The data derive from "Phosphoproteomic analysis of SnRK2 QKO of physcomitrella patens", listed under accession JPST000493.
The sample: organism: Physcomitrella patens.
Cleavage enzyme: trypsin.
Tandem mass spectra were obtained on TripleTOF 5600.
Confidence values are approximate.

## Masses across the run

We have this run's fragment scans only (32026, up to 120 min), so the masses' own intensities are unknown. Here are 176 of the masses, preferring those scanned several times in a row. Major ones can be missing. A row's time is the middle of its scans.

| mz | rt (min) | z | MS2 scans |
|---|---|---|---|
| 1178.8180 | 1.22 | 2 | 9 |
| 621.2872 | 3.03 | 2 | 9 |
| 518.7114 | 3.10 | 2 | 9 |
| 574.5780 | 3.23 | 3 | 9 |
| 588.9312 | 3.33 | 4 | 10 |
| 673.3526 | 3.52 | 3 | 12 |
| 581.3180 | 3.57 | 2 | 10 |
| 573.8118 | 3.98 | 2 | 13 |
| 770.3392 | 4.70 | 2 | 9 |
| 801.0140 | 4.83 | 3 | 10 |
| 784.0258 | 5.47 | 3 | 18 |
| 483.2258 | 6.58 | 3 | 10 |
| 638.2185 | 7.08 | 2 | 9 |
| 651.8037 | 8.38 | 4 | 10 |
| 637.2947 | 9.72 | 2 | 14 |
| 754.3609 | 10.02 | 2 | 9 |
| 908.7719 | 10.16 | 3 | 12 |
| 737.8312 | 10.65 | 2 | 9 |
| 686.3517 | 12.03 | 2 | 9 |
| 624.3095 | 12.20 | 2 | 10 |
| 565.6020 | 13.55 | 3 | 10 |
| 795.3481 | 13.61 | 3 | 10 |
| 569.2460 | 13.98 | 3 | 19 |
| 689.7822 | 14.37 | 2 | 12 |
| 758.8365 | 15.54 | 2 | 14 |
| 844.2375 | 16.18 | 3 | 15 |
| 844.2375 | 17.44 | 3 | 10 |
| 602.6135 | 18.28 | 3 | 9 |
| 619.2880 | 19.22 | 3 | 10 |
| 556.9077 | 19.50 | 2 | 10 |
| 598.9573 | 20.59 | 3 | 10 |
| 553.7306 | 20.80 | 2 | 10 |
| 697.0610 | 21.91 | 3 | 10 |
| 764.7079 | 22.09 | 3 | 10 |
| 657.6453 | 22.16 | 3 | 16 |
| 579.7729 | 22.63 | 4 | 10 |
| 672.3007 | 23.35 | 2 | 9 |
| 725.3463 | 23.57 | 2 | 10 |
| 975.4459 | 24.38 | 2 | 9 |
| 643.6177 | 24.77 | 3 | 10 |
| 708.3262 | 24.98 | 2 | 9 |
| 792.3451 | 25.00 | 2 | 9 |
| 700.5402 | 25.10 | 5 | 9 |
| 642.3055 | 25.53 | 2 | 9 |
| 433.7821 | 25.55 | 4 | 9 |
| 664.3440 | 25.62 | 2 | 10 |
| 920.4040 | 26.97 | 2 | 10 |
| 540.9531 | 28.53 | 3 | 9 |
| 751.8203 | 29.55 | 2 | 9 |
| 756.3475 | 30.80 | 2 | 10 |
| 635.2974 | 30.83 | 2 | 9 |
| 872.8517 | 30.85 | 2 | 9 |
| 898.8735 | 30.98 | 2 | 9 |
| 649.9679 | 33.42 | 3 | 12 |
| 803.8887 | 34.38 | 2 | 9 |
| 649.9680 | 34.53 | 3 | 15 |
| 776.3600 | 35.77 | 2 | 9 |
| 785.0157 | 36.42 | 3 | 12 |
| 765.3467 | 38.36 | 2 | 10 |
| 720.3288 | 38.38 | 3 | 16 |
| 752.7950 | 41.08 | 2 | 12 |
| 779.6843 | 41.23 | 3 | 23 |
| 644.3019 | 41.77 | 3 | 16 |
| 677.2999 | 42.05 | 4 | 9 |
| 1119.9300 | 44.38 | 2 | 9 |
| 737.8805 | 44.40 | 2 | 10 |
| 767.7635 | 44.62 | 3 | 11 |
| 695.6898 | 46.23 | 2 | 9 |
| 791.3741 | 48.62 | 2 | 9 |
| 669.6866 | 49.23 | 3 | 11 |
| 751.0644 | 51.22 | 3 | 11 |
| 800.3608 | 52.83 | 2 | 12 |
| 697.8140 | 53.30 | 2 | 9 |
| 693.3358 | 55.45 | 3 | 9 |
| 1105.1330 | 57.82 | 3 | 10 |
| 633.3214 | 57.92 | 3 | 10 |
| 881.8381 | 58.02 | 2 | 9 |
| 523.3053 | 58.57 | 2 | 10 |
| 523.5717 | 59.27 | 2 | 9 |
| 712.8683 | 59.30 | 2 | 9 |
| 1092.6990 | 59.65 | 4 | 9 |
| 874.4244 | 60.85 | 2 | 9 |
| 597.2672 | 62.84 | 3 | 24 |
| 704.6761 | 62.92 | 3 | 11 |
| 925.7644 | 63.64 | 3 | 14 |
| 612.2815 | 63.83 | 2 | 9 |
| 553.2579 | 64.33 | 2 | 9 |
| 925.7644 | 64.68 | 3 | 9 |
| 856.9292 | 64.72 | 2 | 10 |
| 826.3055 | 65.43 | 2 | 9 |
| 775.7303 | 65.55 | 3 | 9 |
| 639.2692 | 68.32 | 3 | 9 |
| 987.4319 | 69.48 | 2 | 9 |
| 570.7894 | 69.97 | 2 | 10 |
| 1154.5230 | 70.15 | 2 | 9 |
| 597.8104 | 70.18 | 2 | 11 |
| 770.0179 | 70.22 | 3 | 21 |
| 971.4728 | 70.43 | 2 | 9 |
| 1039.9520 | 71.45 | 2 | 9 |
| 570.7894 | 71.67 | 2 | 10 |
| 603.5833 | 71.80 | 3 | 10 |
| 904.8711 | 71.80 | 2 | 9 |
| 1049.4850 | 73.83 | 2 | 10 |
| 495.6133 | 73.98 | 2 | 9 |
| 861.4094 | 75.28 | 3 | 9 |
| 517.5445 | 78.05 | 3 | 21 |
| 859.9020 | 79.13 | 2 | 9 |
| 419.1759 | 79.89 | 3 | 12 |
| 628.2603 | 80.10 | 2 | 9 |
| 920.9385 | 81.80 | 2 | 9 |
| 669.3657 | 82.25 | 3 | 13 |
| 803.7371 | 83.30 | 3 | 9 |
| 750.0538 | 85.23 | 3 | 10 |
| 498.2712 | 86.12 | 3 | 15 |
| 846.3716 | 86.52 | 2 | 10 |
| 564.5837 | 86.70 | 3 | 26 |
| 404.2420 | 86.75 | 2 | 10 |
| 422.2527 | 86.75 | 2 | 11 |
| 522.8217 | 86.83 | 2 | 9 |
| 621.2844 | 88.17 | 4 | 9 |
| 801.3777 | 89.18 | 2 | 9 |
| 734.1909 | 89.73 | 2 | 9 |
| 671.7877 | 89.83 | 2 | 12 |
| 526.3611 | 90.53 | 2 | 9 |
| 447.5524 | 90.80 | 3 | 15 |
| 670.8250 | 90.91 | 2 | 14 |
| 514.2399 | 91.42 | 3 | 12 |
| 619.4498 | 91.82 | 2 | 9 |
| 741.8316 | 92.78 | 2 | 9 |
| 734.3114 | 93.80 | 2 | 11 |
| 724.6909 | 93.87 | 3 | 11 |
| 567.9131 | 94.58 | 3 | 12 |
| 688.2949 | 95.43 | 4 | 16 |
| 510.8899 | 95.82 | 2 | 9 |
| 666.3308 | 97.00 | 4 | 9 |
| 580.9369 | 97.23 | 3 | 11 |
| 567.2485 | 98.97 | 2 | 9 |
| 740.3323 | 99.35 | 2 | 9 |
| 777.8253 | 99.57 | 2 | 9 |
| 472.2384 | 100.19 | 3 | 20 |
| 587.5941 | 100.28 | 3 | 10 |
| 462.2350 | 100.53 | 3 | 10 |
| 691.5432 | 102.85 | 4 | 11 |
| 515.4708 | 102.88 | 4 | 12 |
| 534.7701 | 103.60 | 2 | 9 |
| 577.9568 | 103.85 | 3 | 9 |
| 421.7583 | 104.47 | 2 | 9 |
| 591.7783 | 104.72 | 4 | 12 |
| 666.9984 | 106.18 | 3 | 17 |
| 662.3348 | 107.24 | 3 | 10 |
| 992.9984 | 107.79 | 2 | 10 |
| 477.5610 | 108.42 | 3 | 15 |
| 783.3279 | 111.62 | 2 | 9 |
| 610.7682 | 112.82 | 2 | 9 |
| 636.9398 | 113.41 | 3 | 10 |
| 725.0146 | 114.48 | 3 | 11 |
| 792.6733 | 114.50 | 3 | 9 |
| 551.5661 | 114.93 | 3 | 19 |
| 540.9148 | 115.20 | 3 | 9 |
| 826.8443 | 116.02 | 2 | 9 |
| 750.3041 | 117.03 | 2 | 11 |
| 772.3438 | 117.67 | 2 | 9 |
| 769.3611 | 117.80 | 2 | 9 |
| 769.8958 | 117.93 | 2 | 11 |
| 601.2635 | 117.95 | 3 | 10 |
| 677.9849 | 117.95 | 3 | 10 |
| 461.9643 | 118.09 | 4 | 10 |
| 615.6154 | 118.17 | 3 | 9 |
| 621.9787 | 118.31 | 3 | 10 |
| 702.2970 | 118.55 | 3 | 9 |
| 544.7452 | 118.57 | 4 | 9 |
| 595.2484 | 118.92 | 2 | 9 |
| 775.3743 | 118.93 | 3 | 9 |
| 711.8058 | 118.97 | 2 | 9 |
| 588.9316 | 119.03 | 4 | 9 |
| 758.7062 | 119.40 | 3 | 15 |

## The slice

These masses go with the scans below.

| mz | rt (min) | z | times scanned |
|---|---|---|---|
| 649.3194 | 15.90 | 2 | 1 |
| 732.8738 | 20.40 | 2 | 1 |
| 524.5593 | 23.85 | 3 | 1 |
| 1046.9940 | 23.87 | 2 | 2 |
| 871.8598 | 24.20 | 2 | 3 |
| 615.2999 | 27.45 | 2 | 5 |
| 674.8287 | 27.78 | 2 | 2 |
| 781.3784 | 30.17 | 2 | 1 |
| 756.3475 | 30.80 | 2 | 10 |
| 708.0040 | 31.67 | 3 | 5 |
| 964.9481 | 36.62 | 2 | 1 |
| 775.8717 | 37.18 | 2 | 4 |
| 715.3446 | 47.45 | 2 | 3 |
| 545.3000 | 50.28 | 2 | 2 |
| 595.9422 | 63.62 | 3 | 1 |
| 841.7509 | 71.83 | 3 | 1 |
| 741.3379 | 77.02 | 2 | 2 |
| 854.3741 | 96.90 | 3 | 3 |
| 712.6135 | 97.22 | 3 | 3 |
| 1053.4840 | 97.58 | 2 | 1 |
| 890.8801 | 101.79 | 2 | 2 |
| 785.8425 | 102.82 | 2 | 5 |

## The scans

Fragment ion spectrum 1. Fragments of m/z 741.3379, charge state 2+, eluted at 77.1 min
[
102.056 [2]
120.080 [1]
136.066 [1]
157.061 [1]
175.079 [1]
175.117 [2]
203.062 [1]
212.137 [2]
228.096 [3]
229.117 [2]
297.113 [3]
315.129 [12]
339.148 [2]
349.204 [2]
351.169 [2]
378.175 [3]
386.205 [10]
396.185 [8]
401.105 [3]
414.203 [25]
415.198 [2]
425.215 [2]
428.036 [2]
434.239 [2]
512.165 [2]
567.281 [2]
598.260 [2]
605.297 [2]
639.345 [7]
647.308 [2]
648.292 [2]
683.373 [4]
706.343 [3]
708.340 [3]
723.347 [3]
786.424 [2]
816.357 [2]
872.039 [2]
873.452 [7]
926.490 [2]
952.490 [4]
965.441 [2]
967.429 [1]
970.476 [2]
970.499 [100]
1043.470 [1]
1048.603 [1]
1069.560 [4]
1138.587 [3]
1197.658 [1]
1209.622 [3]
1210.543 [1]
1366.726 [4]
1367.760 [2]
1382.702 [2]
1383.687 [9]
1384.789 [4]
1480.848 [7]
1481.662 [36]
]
Proposed peptide: SSAS[Phospho]VPSFSTYLR
Conf.: 0.80
Alternative assignments: S[Phospho]SASVPSFSTYLR, probability 0.10; SS[Phospho]ASVPSFSTYLR, probability 0.10
Peak identities (first sequence):
120.080,imm F
157.061,b2-H2O
175.117,y1
228.096,b3-H2O
315.129,b4-H3PO4
414.203,b5-H3PO4
434.239,y3-NH3
639.345,y5
786.424,y6
873.452,y7
952.490,y8-H2O
970.499,y8
1069.560,y9
1138.587,y10-H3PO4
1209.622,y11-H3PO4
1481.662,precursor

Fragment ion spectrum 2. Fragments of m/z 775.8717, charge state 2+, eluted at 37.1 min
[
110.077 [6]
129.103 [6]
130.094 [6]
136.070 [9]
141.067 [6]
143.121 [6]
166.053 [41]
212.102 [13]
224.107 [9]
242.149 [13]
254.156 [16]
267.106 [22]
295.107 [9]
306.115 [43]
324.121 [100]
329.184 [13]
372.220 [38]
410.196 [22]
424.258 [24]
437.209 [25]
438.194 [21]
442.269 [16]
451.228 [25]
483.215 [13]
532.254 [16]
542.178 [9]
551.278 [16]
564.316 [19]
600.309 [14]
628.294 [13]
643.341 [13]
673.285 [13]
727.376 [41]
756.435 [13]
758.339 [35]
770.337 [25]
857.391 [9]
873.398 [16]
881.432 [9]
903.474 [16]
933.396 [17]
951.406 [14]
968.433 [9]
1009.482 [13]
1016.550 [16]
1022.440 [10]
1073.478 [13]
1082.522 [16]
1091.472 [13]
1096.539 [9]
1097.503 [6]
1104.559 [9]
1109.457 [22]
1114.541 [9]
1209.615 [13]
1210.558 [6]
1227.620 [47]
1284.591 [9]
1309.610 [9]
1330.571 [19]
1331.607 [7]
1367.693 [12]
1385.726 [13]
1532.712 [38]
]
Proposed peptide: AVASISAGNDDLIGTM[Oxidation]
Conf.: 0.99
Peak identities:
166.053,y1
242.149,b3
306.115,y3-H2O
324.121,y3
329.184,b4
424.258,b5-H2O
437.209,y4
442.269,b5
933.396,y9-H2O
951.406,y9
1022.440,y10
1091.472,y11-H2O
1096.539,b12-H2O
1097.503,b12-NH3
1109.457,y11
1114.541,b12
1209.615,b13-H2O
1227.620,b13
1309.610,y13
1367.693,b15-H2O

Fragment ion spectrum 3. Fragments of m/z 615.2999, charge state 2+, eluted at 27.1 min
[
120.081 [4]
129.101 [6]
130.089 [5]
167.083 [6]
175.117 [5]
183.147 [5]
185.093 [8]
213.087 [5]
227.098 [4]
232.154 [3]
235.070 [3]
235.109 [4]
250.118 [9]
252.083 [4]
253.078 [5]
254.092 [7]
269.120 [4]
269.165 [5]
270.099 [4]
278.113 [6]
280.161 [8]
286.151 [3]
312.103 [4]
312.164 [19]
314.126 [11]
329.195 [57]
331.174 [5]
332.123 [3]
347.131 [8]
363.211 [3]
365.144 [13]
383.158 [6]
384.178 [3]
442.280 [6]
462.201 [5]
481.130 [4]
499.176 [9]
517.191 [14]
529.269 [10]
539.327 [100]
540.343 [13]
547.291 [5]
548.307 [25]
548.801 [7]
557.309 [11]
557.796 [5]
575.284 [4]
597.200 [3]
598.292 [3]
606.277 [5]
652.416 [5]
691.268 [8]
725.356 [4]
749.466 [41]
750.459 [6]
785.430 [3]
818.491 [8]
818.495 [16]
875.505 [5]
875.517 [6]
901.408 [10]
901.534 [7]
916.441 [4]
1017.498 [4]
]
Proposed peptide: DPTS[Phospho]PIPIPGR
Conf.: 0.95
Alternative assignments: DPT[Phospho]SPIPIPGR, probability 0.05
Peak identities (first sequence):
175.117,y1
185.093,a2
213.087,b2
312.164,y3-NH3
329.195,y3
383.158,b4-H3PO4
442.280,y4
481.130,b4
539.327,y5
557.796,y10^2+
652.416,y6
691.268,b6
749.466,y7
818.491,y8-H3PO4
901.408,b8
1017.498,y9

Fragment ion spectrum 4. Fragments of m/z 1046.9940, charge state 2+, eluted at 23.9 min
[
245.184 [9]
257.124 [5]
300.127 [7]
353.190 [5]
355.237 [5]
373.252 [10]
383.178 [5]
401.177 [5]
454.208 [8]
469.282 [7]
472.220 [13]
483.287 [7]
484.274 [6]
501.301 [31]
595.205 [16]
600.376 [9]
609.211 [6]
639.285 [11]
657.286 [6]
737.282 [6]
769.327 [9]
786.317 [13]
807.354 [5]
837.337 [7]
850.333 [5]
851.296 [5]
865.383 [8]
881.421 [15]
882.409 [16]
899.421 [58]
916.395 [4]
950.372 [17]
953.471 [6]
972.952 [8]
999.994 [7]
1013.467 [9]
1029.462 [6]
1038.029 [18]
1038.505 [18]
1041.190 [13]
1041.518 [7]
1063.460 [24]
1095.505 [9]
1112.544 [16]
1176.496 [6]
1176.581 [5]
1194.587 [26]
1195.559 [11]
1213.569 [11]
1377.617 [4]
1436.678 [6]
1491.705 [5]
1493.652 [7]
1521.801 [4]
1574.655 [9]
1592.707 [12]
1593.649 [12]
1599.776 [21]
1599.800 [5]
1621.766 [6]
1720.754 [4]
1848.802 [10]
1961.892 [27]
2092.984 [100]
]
Proposed peptide: no peptide assigned

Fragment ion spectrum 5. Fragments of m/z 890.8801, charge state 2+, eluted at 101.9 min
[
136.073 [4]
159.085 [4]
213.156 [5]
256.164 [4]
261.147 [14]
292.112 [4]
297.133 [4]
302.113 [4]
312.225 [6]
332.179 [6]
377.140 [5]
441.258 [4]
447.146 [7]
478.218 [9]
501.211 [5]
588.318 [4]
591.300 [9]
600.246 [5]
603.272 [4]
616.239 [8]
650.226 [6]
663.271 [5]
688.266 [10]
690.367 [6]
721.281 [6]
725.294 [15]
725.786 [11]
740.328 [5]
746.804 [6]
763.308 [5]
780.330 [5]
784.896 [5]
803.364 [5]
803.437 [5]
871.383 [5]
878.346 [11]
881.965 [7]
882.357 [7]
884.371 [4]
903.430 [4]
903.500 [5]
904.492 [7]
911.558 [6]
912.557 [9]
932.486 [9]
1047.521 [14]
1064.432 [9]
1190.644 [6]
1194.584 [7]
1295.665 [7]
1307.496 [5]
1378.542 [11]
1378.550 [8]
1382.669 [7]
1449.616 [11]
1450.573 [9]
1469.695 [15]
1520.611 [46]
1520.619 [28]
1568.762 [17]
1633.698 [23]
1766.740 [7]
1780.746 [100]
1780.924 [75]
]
Proposed peptide: C[Glutathione]LQLDWENAAALE
Conf.: 0.80
Alternative assignments: none of these, probability 0.20
Peak identities:
256.164,internal AAL
261.147,y2
332.179,y3
501.211,internal WENA
650.226,b3
763.308,b4
878.346,b5
882.357,precursor-NH3^2+
903.430,y8
1064.432,b6
1307.496,b8
1378.542,b9
1520.611,b11
1633.698,b12
1780.746,precursor

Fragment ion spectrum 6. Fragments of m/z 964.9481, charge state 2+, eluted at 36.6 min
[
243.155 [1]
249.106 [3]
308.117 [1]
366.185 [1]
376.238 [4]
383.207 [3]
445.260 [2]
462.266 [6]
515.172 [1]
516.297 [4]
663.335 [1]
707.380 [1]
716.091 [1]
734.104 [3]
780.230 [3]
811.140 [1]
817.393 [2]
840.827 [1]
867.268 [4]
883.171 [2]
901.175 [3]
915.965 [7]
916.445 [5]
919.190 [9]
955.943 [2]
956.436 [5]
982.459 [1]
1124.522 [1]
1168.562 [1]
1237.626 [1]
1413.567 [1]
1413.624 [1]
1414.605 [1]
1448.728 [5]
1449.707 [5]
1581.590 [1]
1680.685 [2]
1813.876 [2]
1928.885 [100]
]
Proposed peptide: KNS[Phospho]APNLGSYVSDAGGGVR
Conf.: 0.90
Peak identities:
383.207,b4-H3PO4
445.260,y5
516.297,y6
707.380,b7-H3PO4
915.965,precursor-H3PO4^2+
955.943,precursor-H2O^2+
956.436,precursor-NH3^2+
1124.522,y12
1237.626,y13
1413.624,b13
1448.728,y15

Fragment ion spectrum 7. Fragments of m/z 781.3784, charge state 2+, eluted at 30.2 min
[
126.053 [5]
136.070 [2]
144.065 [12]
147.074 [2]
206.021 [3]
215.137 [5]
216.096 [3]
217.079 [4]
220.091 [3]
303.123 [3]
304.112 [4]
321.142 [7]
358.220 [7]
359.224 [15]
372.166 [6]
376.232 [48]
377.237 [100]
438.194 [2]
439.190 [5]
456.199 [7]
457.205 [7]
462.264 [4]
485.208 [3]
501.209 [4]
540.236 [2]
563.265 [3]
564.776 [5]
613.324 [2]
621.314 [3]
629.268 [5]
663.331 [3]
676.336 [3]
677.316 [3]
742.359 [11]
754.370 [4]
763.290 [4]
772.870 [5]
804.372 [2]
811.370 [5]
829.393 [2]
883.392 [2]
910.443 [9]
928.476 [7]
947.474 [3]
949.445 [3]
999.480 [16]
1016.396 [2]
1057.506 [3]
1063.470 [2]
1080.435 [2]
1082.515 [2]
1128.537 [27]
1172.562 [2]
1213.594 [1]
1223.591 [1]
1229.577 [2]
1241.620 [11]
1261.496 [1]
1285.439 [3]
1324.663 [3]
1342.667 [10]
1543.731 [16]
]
Proposed peptide: AYHEQLSVAEITNS
Conf.: 0.99
Peak identities:
220.091,y2
304.112,y3-NH3
321.142,y3
372.166,b3
501.209,b4
563.265,y5
564.776,b10^2+
621.314,b11^2+
629.268,b5
663.331,b12-NH3^2+
742.359,b6
772.870,precursor-NH3^2+
811.370,b7-H2O
829.393,b7
910.443,b8-H2O
999.480,b9
1128.537,b10
1172.562,y11-H2O
1223.591,b11-H2O
1241.620,b11
1324.663,b12-H2O
1342.667,b12

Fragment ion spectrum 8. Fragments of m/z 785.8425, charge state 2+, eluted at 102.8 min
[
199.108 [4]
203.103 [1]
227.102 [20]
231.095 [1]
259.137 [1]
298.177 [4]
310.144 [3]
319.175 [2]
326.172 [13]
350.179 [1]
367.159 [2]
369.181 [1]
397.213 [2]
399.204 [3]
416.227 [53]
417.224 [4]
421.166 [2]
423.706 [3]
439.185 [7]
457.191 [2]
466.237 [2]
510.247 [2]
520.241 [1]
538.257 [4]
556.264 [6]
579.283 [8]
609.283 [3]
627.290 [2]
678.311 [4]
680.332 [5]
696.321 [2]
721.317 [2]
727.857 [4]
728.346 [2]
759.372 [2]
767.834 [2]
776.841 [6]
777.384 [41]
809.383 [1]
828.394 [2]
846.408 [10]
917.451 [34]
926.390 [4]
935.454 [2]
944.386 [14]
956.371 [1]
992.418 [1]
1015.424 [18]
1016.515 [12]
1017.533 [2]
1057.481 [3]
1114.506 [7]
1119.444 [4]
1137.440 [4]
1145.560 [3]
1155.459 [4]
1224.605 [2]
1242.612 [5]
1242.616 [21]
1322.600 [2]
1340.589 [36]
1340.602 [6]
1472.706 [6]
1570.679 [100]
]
Proposed peptide: ETPEVAS[Phospho]PTYPSGR
Conf.: 0.99
Peak identities:
199.108,internal TP
203.103,a2
227.102,internal PE
231.095,b2
310.144,b3-H2O
319.175,y3
326.172,internal PEV
399.204,y4-NH3
416.227,y4
423.706,y8-H3PO4^2+
439.185,b4-H2O
457.191,b4
538.257,b5-H2O
556.264,b5
579.283,y5
609.283,b6-H2O
627.290,b6
680.332,y6
696.321,b7-H3PO4
721.317,y13^2+
759.372,y7-H2O
776.841,precursor-H2O^2+
777.384,y7
846.408,y8-H3PO4
917.451,y9-H3PO4
926.390,y8-H2O
944.386,y8
1015.424,y9
1016.515,y10-H3PO4
1057.481,b10-H3PO4
1114.506,y10
1137.440,b10-H2O
1145.560,y11-H3PO4
1155.459,b10
1242.612,y12-H3PO4
1322.600,y12-H2O
1340.589,y12
1570.679,precursor

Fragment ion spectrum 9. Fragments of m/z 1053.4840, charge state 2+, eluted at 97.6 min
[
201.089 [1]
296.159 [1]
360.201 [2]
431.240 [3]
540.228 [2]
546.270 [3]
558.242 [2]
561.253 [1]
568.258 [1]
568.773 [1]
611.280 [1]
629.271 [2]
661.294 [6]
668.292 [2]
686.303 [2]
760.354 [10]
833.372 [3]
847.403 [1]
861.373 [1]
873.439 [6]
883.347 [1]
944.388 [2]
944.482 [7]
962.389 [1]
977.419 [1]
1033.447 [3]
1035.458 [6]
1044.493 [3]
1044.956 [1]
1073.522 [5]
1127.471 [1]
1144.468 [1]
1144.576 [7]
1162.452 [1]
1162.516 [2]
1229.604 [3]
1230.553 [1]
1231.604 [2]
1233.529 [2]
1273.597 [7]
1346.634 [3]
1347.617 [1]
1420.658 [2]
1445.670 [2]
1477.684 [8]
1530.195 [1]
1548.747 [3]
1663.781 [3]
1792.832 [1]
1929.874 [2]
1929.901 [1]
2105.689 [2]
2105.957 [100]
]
Proposed peptide: EAIEDAGFEAEAIVDDAGQR
Conf.: 0.99
Peak identities:
201.089,b2
296.159,b3-H2O
360.201,y3
431.240,y4
540.228,b5-H2O
546.270,y5
558.242,b5
629.271,b6
661.294,y6
668.292,b7-H2O
686.303,b7
760.354,y7
833.372,b8
873.439,y8
944.388,b9-H2O
944.482,y9
1033.447,b10
1044.493,precursor-H2O^2+
1044.956,precursor-NH3^2+
1073.522,y10
1144.468,b11-H2O
1144.576,y11
1233.529,b12
1273.597,y12
1346.634,b13
1420.658,y13
1445.670,b14
1477.684,y14
1548.747,y15
1663.781,y16
1792.832,y17

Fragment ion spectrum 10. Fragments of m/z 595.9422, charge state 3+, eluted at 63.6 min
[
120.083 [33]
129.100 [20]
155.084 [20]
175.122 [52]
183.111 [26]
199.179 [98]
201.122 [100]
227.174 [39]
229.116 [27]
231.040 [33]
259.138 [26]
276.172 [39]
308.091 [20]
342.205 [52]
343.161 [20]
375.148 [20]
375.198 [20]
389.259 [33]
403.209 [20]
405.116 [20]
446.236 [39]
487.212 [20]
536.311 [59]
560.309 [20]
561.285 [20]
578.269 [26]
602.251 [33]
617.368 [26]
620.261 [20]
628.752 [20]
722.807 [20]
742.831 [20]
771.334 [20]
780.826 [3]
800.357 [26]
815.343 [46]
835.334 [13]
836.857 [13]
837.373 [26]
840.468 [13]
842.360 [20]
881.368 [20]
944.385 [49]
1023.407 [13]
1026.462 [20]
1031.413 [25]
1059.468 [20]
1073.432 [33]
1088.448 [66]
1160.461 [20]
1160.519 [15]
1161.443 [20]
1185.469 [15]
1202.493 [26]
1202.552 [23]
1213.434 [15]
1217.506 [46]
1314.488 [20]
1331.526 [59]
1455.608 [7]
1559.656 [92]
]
Proposed peptide: IIDINGSEC[Glutathione]FLTR
Conf.: 0.90
Peak identities:
120.083,imm F
175.122,y1
199.179,a2
201.122,internal ID-CO
227.174,b2
229.116,internal ID
259.138,y2-NH3
342.205,b3
343.161,internal DIN
536.311,y4
722.807,y10^2+
771.334,y11-H2O^2+
836.857,y12^2+
944.385,y5
1073.432,y6
1160.461,y7
1217.506,y8
1314.488,y9-NH3
1331.526,y9
1559.656,y11

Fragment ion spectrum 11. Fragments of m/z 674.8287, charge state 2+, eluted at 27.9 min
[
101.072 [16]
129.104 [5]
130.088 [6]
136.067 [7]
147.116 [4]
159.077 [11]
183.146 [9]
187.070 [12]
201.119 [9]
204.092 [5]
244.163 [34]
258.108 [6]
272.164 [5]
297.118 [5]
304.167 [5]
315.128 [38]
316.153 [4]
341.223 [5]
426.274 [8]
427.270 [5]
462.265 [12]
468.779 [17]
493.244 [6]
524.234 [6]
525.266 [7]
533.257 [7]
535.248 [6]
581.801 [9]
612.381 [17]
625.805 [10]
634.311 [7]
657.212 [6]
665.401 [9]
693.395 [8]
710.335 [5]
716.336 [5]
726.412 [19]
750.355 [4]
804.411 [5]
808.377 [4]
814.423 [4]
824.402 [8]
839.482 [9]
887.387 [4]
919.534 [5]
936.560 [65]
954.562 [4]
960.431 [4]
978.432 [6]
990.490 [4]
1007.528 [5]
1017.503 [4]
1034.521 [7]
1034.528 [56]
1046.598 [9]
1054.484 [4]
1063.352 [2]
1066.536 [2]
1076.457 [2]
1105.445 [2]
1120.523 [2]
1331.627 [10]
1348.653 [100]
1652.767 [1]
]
Proposed peptide: GEQPLNSVS[Phospho]LPK
Conf.: 0.90
Alternative assignments: GEQPLNS[Phospho]VSLPK, probability 0.10
Peak identities (first sequence):
101.072,imm Q
130.088,y1-NH3
159.077,a2
187.070,b2
244.163,y2
258.108,internal EQ
297.118,b3-H2O
315.128,b3
426.274,y4-H3PO4
468.779,y9-H3PO4^2+
525.266,b5
581.801,y10^2+
612.381,y6-H3PO4
710.335,y6
726.412,y7-H3PO4
808.377,b8-NH3
824.402,y7
839.482,y8-H3PO4
936.560,y9-H3PO4
1007.528,b10-H3PO4
1017.503,y9-NH3
1034.528,y9
1348.653,precursor

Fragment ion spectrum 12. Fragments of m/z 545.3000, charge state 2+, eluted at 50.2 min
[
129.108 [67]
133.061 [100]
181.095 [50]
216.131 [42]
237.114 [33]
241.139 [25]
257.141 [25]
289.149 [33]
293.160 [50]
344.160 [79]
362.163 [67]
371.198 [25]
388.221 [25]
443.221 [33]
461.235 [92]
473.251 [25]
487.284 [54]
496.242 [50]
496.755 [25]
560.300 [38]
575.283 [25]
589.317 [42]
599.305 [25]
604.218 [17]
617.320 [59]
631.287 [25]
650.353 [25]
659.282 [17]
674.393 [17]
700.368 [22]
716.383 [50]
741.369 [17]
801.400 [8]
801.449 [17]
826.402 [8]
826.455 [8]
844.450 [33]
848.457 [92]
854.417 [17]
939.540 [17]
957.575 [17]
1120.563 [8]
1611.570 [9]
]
Proposed peptide: GAIPTYVVGVN
Conf.: 0.99
Peak identities:
133.061,y1
289.149,y3
371.198,y4-NH3
388.221,y4
487.284,y5
650.353,y6
801.449,b8
848.457,y8
939.540,b10-H2O

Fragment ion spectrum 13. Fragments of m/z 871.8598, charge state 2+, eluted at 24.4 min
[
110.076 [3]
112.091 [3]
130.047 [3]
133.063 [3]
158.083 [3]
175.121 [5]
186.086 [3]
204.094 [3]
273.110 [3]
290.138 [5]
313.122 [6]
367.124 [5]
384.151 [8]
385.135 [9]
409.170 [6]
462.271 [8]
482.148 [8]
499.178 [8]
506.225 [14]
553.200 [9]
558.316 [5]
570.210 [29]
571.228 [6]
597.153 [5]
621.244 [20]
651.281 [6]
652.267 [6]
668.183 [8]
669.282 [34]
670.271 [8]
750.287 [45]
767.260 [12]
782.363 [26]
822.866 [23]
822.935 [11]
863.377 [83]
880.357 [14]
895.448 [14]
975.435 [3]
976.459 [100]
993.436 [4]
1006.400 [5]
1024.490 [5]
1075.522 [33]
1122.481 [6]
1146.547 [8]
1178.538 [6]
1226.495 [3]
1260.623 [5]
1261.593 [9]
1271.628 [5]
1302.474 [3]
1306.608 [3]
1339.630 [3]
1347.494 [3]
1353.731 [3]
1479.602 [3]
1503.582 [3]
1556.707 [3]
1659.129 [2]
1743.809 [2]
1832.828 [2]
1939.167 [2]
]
Proposed peptide: DAS[Phospho]ENAVILEDDTDR
Conf.: 0.99
Peak identities:
175.121,y1
186.086,internal NA
385.135,b4-H3PO4
499.178,b5-H3PO4
506.225,y4
570.210,b6-H3PO4
597.153,b5
621.244,y5
668.183,b6
669.282,b7-H3PO4
750.287,y6
767.260,b7
782.363,b8-H3PO4
822.866,precursor-H3PO4^2+
863.377,y7
880.357,b8
895.448,b9-H3PO4
975.435,b9-H2O
976.459,y8
993.436,b9
1024.490,b10-H3PO4
1075.522,y9
1122.481,b10
1146.547,y10
1260.623,y11

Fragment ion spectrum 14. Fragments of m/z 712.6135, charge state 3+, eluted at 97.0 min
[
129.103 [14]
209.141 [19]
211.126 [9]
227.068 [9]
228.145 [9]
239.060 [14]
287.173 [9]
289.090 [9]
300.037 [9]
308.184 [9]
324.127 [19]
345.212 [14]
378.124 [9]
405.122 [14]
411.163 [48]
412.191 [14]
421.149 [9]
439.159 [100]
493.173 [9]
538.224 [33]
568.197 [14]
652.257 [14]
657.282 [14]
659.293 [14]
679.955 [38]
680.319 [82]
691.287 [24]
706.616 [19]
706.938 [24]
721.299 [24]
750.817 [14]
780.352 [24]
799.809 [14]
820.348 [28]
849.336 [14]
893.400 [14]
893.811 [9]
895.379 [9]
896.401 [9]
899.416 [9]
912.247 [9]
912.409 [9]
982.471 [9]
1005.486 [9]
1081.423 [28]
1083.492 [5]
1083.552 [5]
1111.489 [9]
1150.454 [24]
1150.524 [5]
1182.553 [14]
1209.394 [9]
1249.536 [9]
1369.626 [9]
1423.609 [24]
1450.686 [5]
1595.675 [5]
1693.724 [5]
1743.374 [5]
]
Proposed peptide: DDAHVLEDGEHVS[Phospho]GEDM[Oxidation]GK
Conf.: 0.90
Peak identities:
129.103,y1-H2O
287.173,y3-CH4SO
411.163,a4
421.149,b4-H2O
439.159,b4
538.224,b5
652.257,y6
659.293,b12^2+
679.955,precursor-H3PO4^3+
706.616,precursor-H2O^3+
706.938,precursor-NH3^3+
750.817,y14-H3PO4^2+
780.352,b7
799.809,y14^2+
820.348,y8-H3PO4
849.336,y15^2+
895.379,b8
1081.423,b10

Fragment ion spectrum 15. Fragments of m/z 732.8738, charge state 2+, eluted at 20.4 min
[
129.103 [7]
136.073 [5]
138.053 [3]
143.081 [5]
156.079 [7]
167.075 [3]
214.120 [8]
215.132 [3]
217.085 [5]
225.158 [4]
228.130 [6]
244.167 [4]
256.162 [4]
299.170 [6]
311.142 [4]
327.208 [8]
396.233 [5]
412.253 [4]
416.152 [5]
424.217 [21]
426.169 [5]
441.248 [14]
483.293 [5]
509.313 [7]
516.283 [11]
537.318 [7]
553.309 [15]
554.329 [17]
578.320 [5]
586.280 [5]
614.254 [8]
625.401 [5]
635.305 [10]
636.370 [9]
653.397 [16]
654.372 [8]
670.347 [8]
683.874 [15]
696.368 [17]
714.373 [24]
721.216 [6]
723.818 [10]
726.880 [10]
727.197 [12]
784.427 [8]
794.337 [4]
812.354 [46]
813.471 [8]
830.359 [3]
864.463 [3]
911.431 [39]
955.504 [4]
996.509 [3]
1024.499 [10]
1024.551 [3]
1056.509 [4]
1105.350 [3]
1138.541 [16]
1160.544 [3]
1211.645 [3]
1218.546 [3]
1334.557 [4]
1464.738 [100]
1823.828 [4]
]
Proposed peptide: AAALNIVPTS[Phospho]TGAAK
Conf.: 0.60
Alternative assignments: AAALNIVPTST[Phospho]GAAK, probability 0.40
Peak identities (first sequence):
129.103,y1-H2O
143.081,b2
214.120,b3
299.170,internal ALN
327.208,b4
412.253,internal ALNI
424.217,b5-NH3
441.248,b5
516.283,y6-H3PO4
554.329,b6
614.254,y6
625.401,a7
636.370,b7-NH3
653.397,b7
714.373,y8-H3PO4
794.337,y8-H2O
812.354,y8
911.431,y9
1024.499,y10
1138.541,y11
1464.738,precursor

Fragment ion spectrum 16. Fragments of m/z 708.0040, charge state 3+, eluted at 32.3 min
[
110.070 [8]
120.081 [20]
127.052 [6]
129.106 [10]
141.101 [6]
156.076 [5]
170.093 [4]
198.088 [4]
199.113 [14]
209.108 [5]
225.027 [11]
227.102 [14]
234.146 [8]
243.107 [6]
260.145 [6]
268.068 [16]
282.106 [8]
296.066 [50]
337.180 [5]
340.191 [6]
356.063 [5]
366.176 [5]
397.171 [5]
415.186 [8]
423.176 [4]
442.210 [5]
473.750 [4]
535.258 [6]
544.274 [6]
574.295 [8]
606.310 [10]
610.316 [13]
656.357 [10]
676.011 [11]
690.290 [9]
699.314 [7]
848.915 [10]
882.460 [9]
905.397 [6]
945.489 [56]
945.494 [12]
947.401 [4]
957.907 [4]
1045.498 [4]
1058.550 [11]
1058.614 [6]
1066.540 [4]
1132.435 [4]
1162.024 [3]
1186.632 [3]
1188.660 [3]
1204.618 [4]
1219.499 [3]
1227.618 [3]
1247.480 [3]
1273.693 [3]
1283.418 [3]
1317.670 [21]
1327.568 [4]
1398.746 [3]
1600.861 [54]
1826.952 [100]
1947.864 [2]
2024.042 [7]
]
Proposed peptide: S[Phospho]GAPEPTESKLPELAETASK
Conf.: 0.90
Peak identities:
127.052,b2-H3PO4
198.088,b3-H3PO4
225.027,b2
227.102,internal PE
234.146,y2
268.068,a3
296.066,b3
415.186,internal PTES
606.310,y6
945.489,y9
1273.693,y12
1600.861,y15
1826.952,y17

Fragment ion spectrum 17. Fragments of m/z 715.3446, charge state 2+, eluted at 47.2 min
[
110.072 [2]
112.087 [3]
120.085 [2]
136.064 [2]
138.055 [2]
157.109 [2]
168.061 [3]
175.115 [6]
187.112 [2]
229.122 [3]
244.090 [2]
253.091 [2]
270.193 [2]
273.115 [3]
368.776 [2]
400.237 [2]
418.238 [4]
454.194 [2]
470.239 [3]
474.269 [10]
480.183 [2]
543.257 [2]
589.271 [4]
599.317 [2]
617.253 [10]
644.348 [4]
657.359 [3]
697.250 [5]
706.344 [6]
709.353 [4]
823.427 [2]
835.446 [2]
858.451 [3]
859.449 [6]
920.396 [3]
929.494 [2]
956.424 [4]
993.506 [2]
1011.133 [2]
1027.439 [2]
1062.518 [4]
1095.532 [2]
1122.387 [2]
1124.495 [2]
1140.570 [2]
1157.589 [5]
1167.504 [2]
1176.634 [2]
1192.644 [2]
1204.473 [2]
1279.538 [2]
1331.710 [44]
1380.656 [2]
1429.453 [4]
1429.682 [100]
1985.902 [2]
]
Proposed peptide: RLS[Phospho]GTFVDAIDR
Conf.: 0.95
Peak identities:
112.087,imm R-NH3
157.109,y1-H2O
270.193,b2
273.115,y2-NH3
474.269,y4
644.348,b6-H3PO4
706.344,precursor-H2O^2+
835.446,y7
858.451,b8-H3PO4
929.494,b9-H3PO4
956.424,b8
993.506,y9
1062.518,y10-H3PO4
1157.589,b11-H3PO4
1429.682,precursor

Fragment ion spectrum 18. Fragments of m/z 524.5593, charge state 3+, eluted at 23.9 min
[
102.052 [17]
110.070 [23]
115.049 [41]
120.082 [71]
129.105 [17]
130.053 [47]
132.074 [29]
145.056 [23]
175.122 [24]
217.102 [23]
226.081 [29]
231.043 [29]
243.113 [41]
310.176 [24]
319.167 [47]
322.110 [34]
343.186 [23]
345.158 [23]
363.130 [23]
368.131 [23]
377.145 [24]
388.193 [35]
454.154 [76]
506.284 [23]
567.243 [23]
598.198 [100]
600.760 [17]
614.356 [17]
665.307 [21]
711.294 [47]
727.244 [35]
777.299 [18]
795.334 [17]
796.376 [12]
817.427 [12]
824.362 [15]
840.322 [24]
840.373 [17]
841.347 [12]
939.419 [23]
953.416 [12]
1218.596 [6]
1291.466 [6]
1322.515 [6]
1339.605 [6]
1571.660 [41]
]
Proposed peptide: NQGGFDIIC[Glutathione]SGR
Conf.: 0.90
Peak identities:
120.082,imm F
175.122,y1
226.081,b2-NH3
243.113,b2
319.167,y3
377.145,internal GGFD
727.244,y4
840.322,y5
953.416,y6
1322.515,b10-H2O
1571.660,precursor

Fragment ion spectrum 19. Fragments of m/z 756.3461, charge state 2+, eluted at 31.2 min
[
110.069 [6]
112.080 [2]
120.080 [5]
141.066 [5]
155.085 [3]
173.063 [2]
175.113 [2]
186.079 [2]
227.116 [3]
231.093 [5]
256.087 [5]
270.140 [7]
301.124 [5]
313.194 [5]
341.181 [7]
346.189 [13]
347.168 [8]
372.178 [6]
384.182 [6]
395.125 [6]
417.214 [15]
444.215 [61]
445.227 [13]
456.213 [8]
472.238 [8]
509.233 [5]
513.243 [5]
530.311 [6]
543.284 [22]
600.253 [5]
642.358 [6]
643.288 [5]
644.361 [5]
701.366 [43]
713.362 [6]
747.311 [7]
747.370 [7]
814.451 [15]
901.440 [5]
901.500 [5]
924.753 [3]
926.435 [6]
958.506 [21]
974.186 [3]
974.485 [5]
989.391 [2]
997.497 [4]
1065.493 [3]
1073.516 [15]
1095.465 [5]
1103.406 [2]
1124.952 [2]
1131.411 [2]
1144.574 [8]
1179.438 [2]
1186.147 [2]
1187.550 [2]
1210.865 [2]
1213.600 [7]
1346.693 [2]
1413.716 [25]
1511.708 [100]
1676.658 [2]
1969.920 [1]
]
Proposed peptide: SLS[Phospho]ADGSLGNLAGNR
Conf.: 0.50
Alternative assignments: S[Phospho]LSADGSLGNLAGNR, probability 0.50
Peak identities (first sequence):
270.140,b3-H3PO4
341.181,b4-H3PO4
346.189,y3
417.214,y4
456.213,b5-H3PO4
530.311,y5
600.253,b7-H3PO4
701.366,y7
814.451,y8
901.500,y9
958.506,y10
997.497,b11-H3PO4
1073.516,y11
1095.465,b11
1144.574,y12
1213.600,y13-H3PO4

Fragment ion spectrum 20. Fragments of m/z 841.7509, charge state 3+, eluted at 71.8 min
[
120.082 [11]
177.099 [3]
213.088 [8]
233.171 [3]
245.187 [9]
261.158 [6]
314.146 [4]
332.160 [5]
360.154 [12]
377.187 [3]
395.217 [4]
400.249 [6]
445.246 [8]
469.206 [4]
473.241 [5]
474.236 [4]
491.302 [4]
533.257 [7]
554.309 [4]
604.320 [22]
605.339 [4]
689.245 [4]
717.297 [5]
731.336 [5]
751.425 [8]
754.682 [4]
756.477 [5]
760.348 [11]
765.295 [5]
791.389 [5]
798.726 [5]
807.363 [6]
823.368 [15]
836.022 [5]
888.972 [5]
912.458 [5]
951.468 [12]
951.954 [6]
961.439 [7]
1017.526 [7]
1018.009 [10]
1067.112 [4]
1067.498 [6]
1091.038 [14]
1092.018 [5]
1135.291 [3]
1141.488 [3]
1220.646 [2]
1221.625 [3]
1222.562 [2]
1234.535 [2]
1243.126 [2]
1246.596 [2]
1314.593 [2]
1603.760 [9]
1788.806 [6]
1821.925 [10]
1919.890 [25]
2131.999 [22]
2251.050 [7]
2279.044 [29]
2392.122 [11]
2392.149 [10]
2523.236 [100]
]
Proposed peptide: SRRPGKS[Phospho]PVSNSQNSGSIPDFLL
Conf.: 0.35
Alternative assignments: SRRPGKSPVSNSQNS[Phospho]GSIPDFLL, probability 0.20; SRRPGKSPVSNSQNSGS[Phospho]IPDFLL, probability 0.15; SRRPGKSPVSNS[Phospho]QNSGSIPDFLL, probability 0.10; none of these, probability 0.20
Peak identities (first sequence):
120.082,imm F
245.187,y2
360.154,internal PDF
400.249,b3
473.241,internal IPDF
554.309,b5
751.425,b7-H3PO4
823.368,b15-NH3^2+
951.468,b18-H2O^2+
951.954,b18-NH3^2+
1017.526,b20-H3PO4^2+
1091.038,b21-H3PO4^2+
1246.596,b11
1788.806,b17-H2O
1821.925,b18-H3PO4
1919.890,b18
2131.999,b20
2251.050,a21
2279.044,b21
2392.149,b22
2523.236,precursor

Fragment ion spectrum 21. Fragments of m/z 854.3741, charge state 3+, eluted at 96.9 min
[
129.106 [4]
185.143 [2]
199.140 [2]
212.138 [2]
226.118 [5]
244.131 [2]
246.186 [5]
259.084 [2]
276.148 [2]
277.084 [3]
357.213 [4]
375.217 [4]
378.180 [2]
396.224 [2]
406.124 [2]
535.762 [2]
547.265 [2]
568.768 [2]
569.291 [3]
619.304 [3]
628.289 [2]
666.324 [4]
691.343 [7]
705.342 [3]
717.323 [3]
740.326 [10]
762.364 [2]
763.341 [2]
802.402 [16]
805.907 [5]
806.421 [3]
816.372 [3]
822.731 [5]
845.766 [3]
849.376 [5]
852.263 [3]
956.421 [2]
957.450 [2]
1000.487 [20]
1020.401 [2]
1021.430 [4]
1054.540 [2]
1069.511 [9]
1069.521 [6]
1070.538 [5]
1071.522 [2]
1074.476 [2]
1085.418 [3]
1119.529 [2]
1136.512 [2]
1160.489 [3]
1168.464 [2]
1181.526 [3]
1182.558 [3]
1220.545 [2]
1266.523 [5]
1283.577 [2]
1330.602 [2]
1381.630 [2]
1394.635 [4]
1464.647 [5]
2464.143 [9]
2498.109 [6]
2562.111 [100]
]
Proposed peptide: DKLEM[Oxidation]EEEVM[Oxidation]KS[Phospho]PTPSAGDEVK
Conf.: 0.98
Peak identities:
226.118,b2-H2O
244.131,b2
246.186,y2
357.213,b3
375.217,y3
547.265,y5
569.291,b5-CH4SO
705.342,y7
802.402,y8
956.421,b8-CH4SO
1000.487,y10
1020.401,b8
1069.521,y11-H3PO4
1085.418,b19-NH3^2+
1266.523,b10
1394.635,b11

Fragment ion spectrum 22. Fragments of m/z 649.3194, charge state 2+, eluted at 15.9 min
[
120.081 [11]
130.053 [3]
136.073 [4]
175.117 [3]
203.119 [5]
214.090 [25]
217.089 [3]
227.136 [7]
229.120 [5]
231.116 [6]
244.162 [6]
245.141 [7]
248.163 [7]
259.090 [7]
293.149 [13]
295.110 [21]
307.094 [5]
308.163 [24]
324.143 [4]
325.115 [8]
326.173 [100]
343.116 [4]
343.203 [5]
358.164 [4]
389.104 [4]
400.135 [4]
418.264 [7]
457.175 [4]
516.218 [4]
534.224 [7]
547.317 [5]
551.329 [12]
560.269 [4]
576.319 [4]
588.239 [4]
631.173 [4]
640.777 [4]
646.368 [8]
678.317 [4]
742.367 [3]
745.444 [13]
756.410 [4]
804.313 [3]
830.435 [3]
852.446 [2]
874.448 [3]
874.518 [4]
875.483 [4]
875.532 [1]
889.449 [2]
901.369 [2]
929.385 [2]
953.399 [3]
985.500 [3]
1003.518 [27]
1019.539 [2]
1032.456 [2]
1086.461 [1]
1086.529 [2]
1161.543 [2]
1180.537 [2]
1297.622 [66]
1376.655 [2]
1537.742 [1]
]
Proposed peptide: FM[Oxidation]EEVVEAVTK
Conf.: 0.99
Peak identities:
120.081,imm F
248.163,y2
295.110,b2
418.264,y4
547.317,y5
646.368,y6
745.444,y7
1003.518,y9
1032.456,b9-H2O
1297.622,precursor

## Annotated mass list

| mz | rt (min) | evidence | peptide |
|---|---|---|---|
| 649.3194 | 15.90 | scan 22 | FM[Oxidation]EEVVEAVTK |
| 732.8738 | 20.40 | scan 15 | AAALNIVPTS[Phospho]TGAAK (site uncertain) |
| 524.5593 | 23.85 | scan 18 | NQGGFDIIC[Glutathione]SGR |
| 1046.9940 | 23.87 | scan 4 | not assigned |
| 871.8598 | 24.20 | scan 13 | DAS[Phospho]ENAVILEDDTDR |
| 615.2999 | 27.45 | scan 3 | DPTS[Phospho]PIPIPGR (site uncertain) |
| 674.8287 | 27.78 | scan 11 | GEQPLNSVS[Phospho]LPK (site uncertain) |
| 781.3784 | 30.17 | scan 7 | AYHEQLSVAEITNS |
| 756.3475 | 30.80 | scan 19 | SLS[Phospho]ADGSLGNLAGNR (site uncertain) |
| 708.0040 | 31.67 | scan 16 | S[Phospho]GAPEPTESKLPELAETASK |
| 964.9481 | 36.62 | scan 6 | KNS[Phospho]APNLGSYVSDAGGGVR |
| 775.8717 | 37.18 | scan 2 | AVASISAGNDDLIGTM[Oxidation] |
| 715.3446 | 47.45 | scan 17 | RLS[Phospho]GTFVDAIDR |
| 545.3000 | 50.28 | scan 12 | GAIPTYVVGVN |
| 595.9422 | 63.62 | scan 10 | IIDINGSEC[Glutathione]FLTR |
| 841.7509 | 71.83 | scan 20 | SRRPGKS[Phospho]PVSNSQNSGSIPDFLL (only a guess) |
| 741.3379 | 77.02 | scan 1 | SSAS[Phospho]VPSFSTYLR (site uncertain) |
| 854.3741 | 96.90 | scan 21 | DKLEM[Oxidation]EEEVM[Oxidation]KS[Phospho]PTPSAGDEVK |
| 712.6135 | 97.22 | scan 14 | DDAHVLEDGEHVS[Phospho]GEDM[Oxidation]GK |
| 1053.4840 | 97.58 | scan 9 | EAIEDAGFEAEAIVDDAGQR |
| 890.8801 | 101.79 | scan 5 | C[Glutathione]LQLDWENAAALE (uncertain) |
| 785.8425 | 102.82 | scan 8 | ETPEVAS[Phospho]PTYPSGR |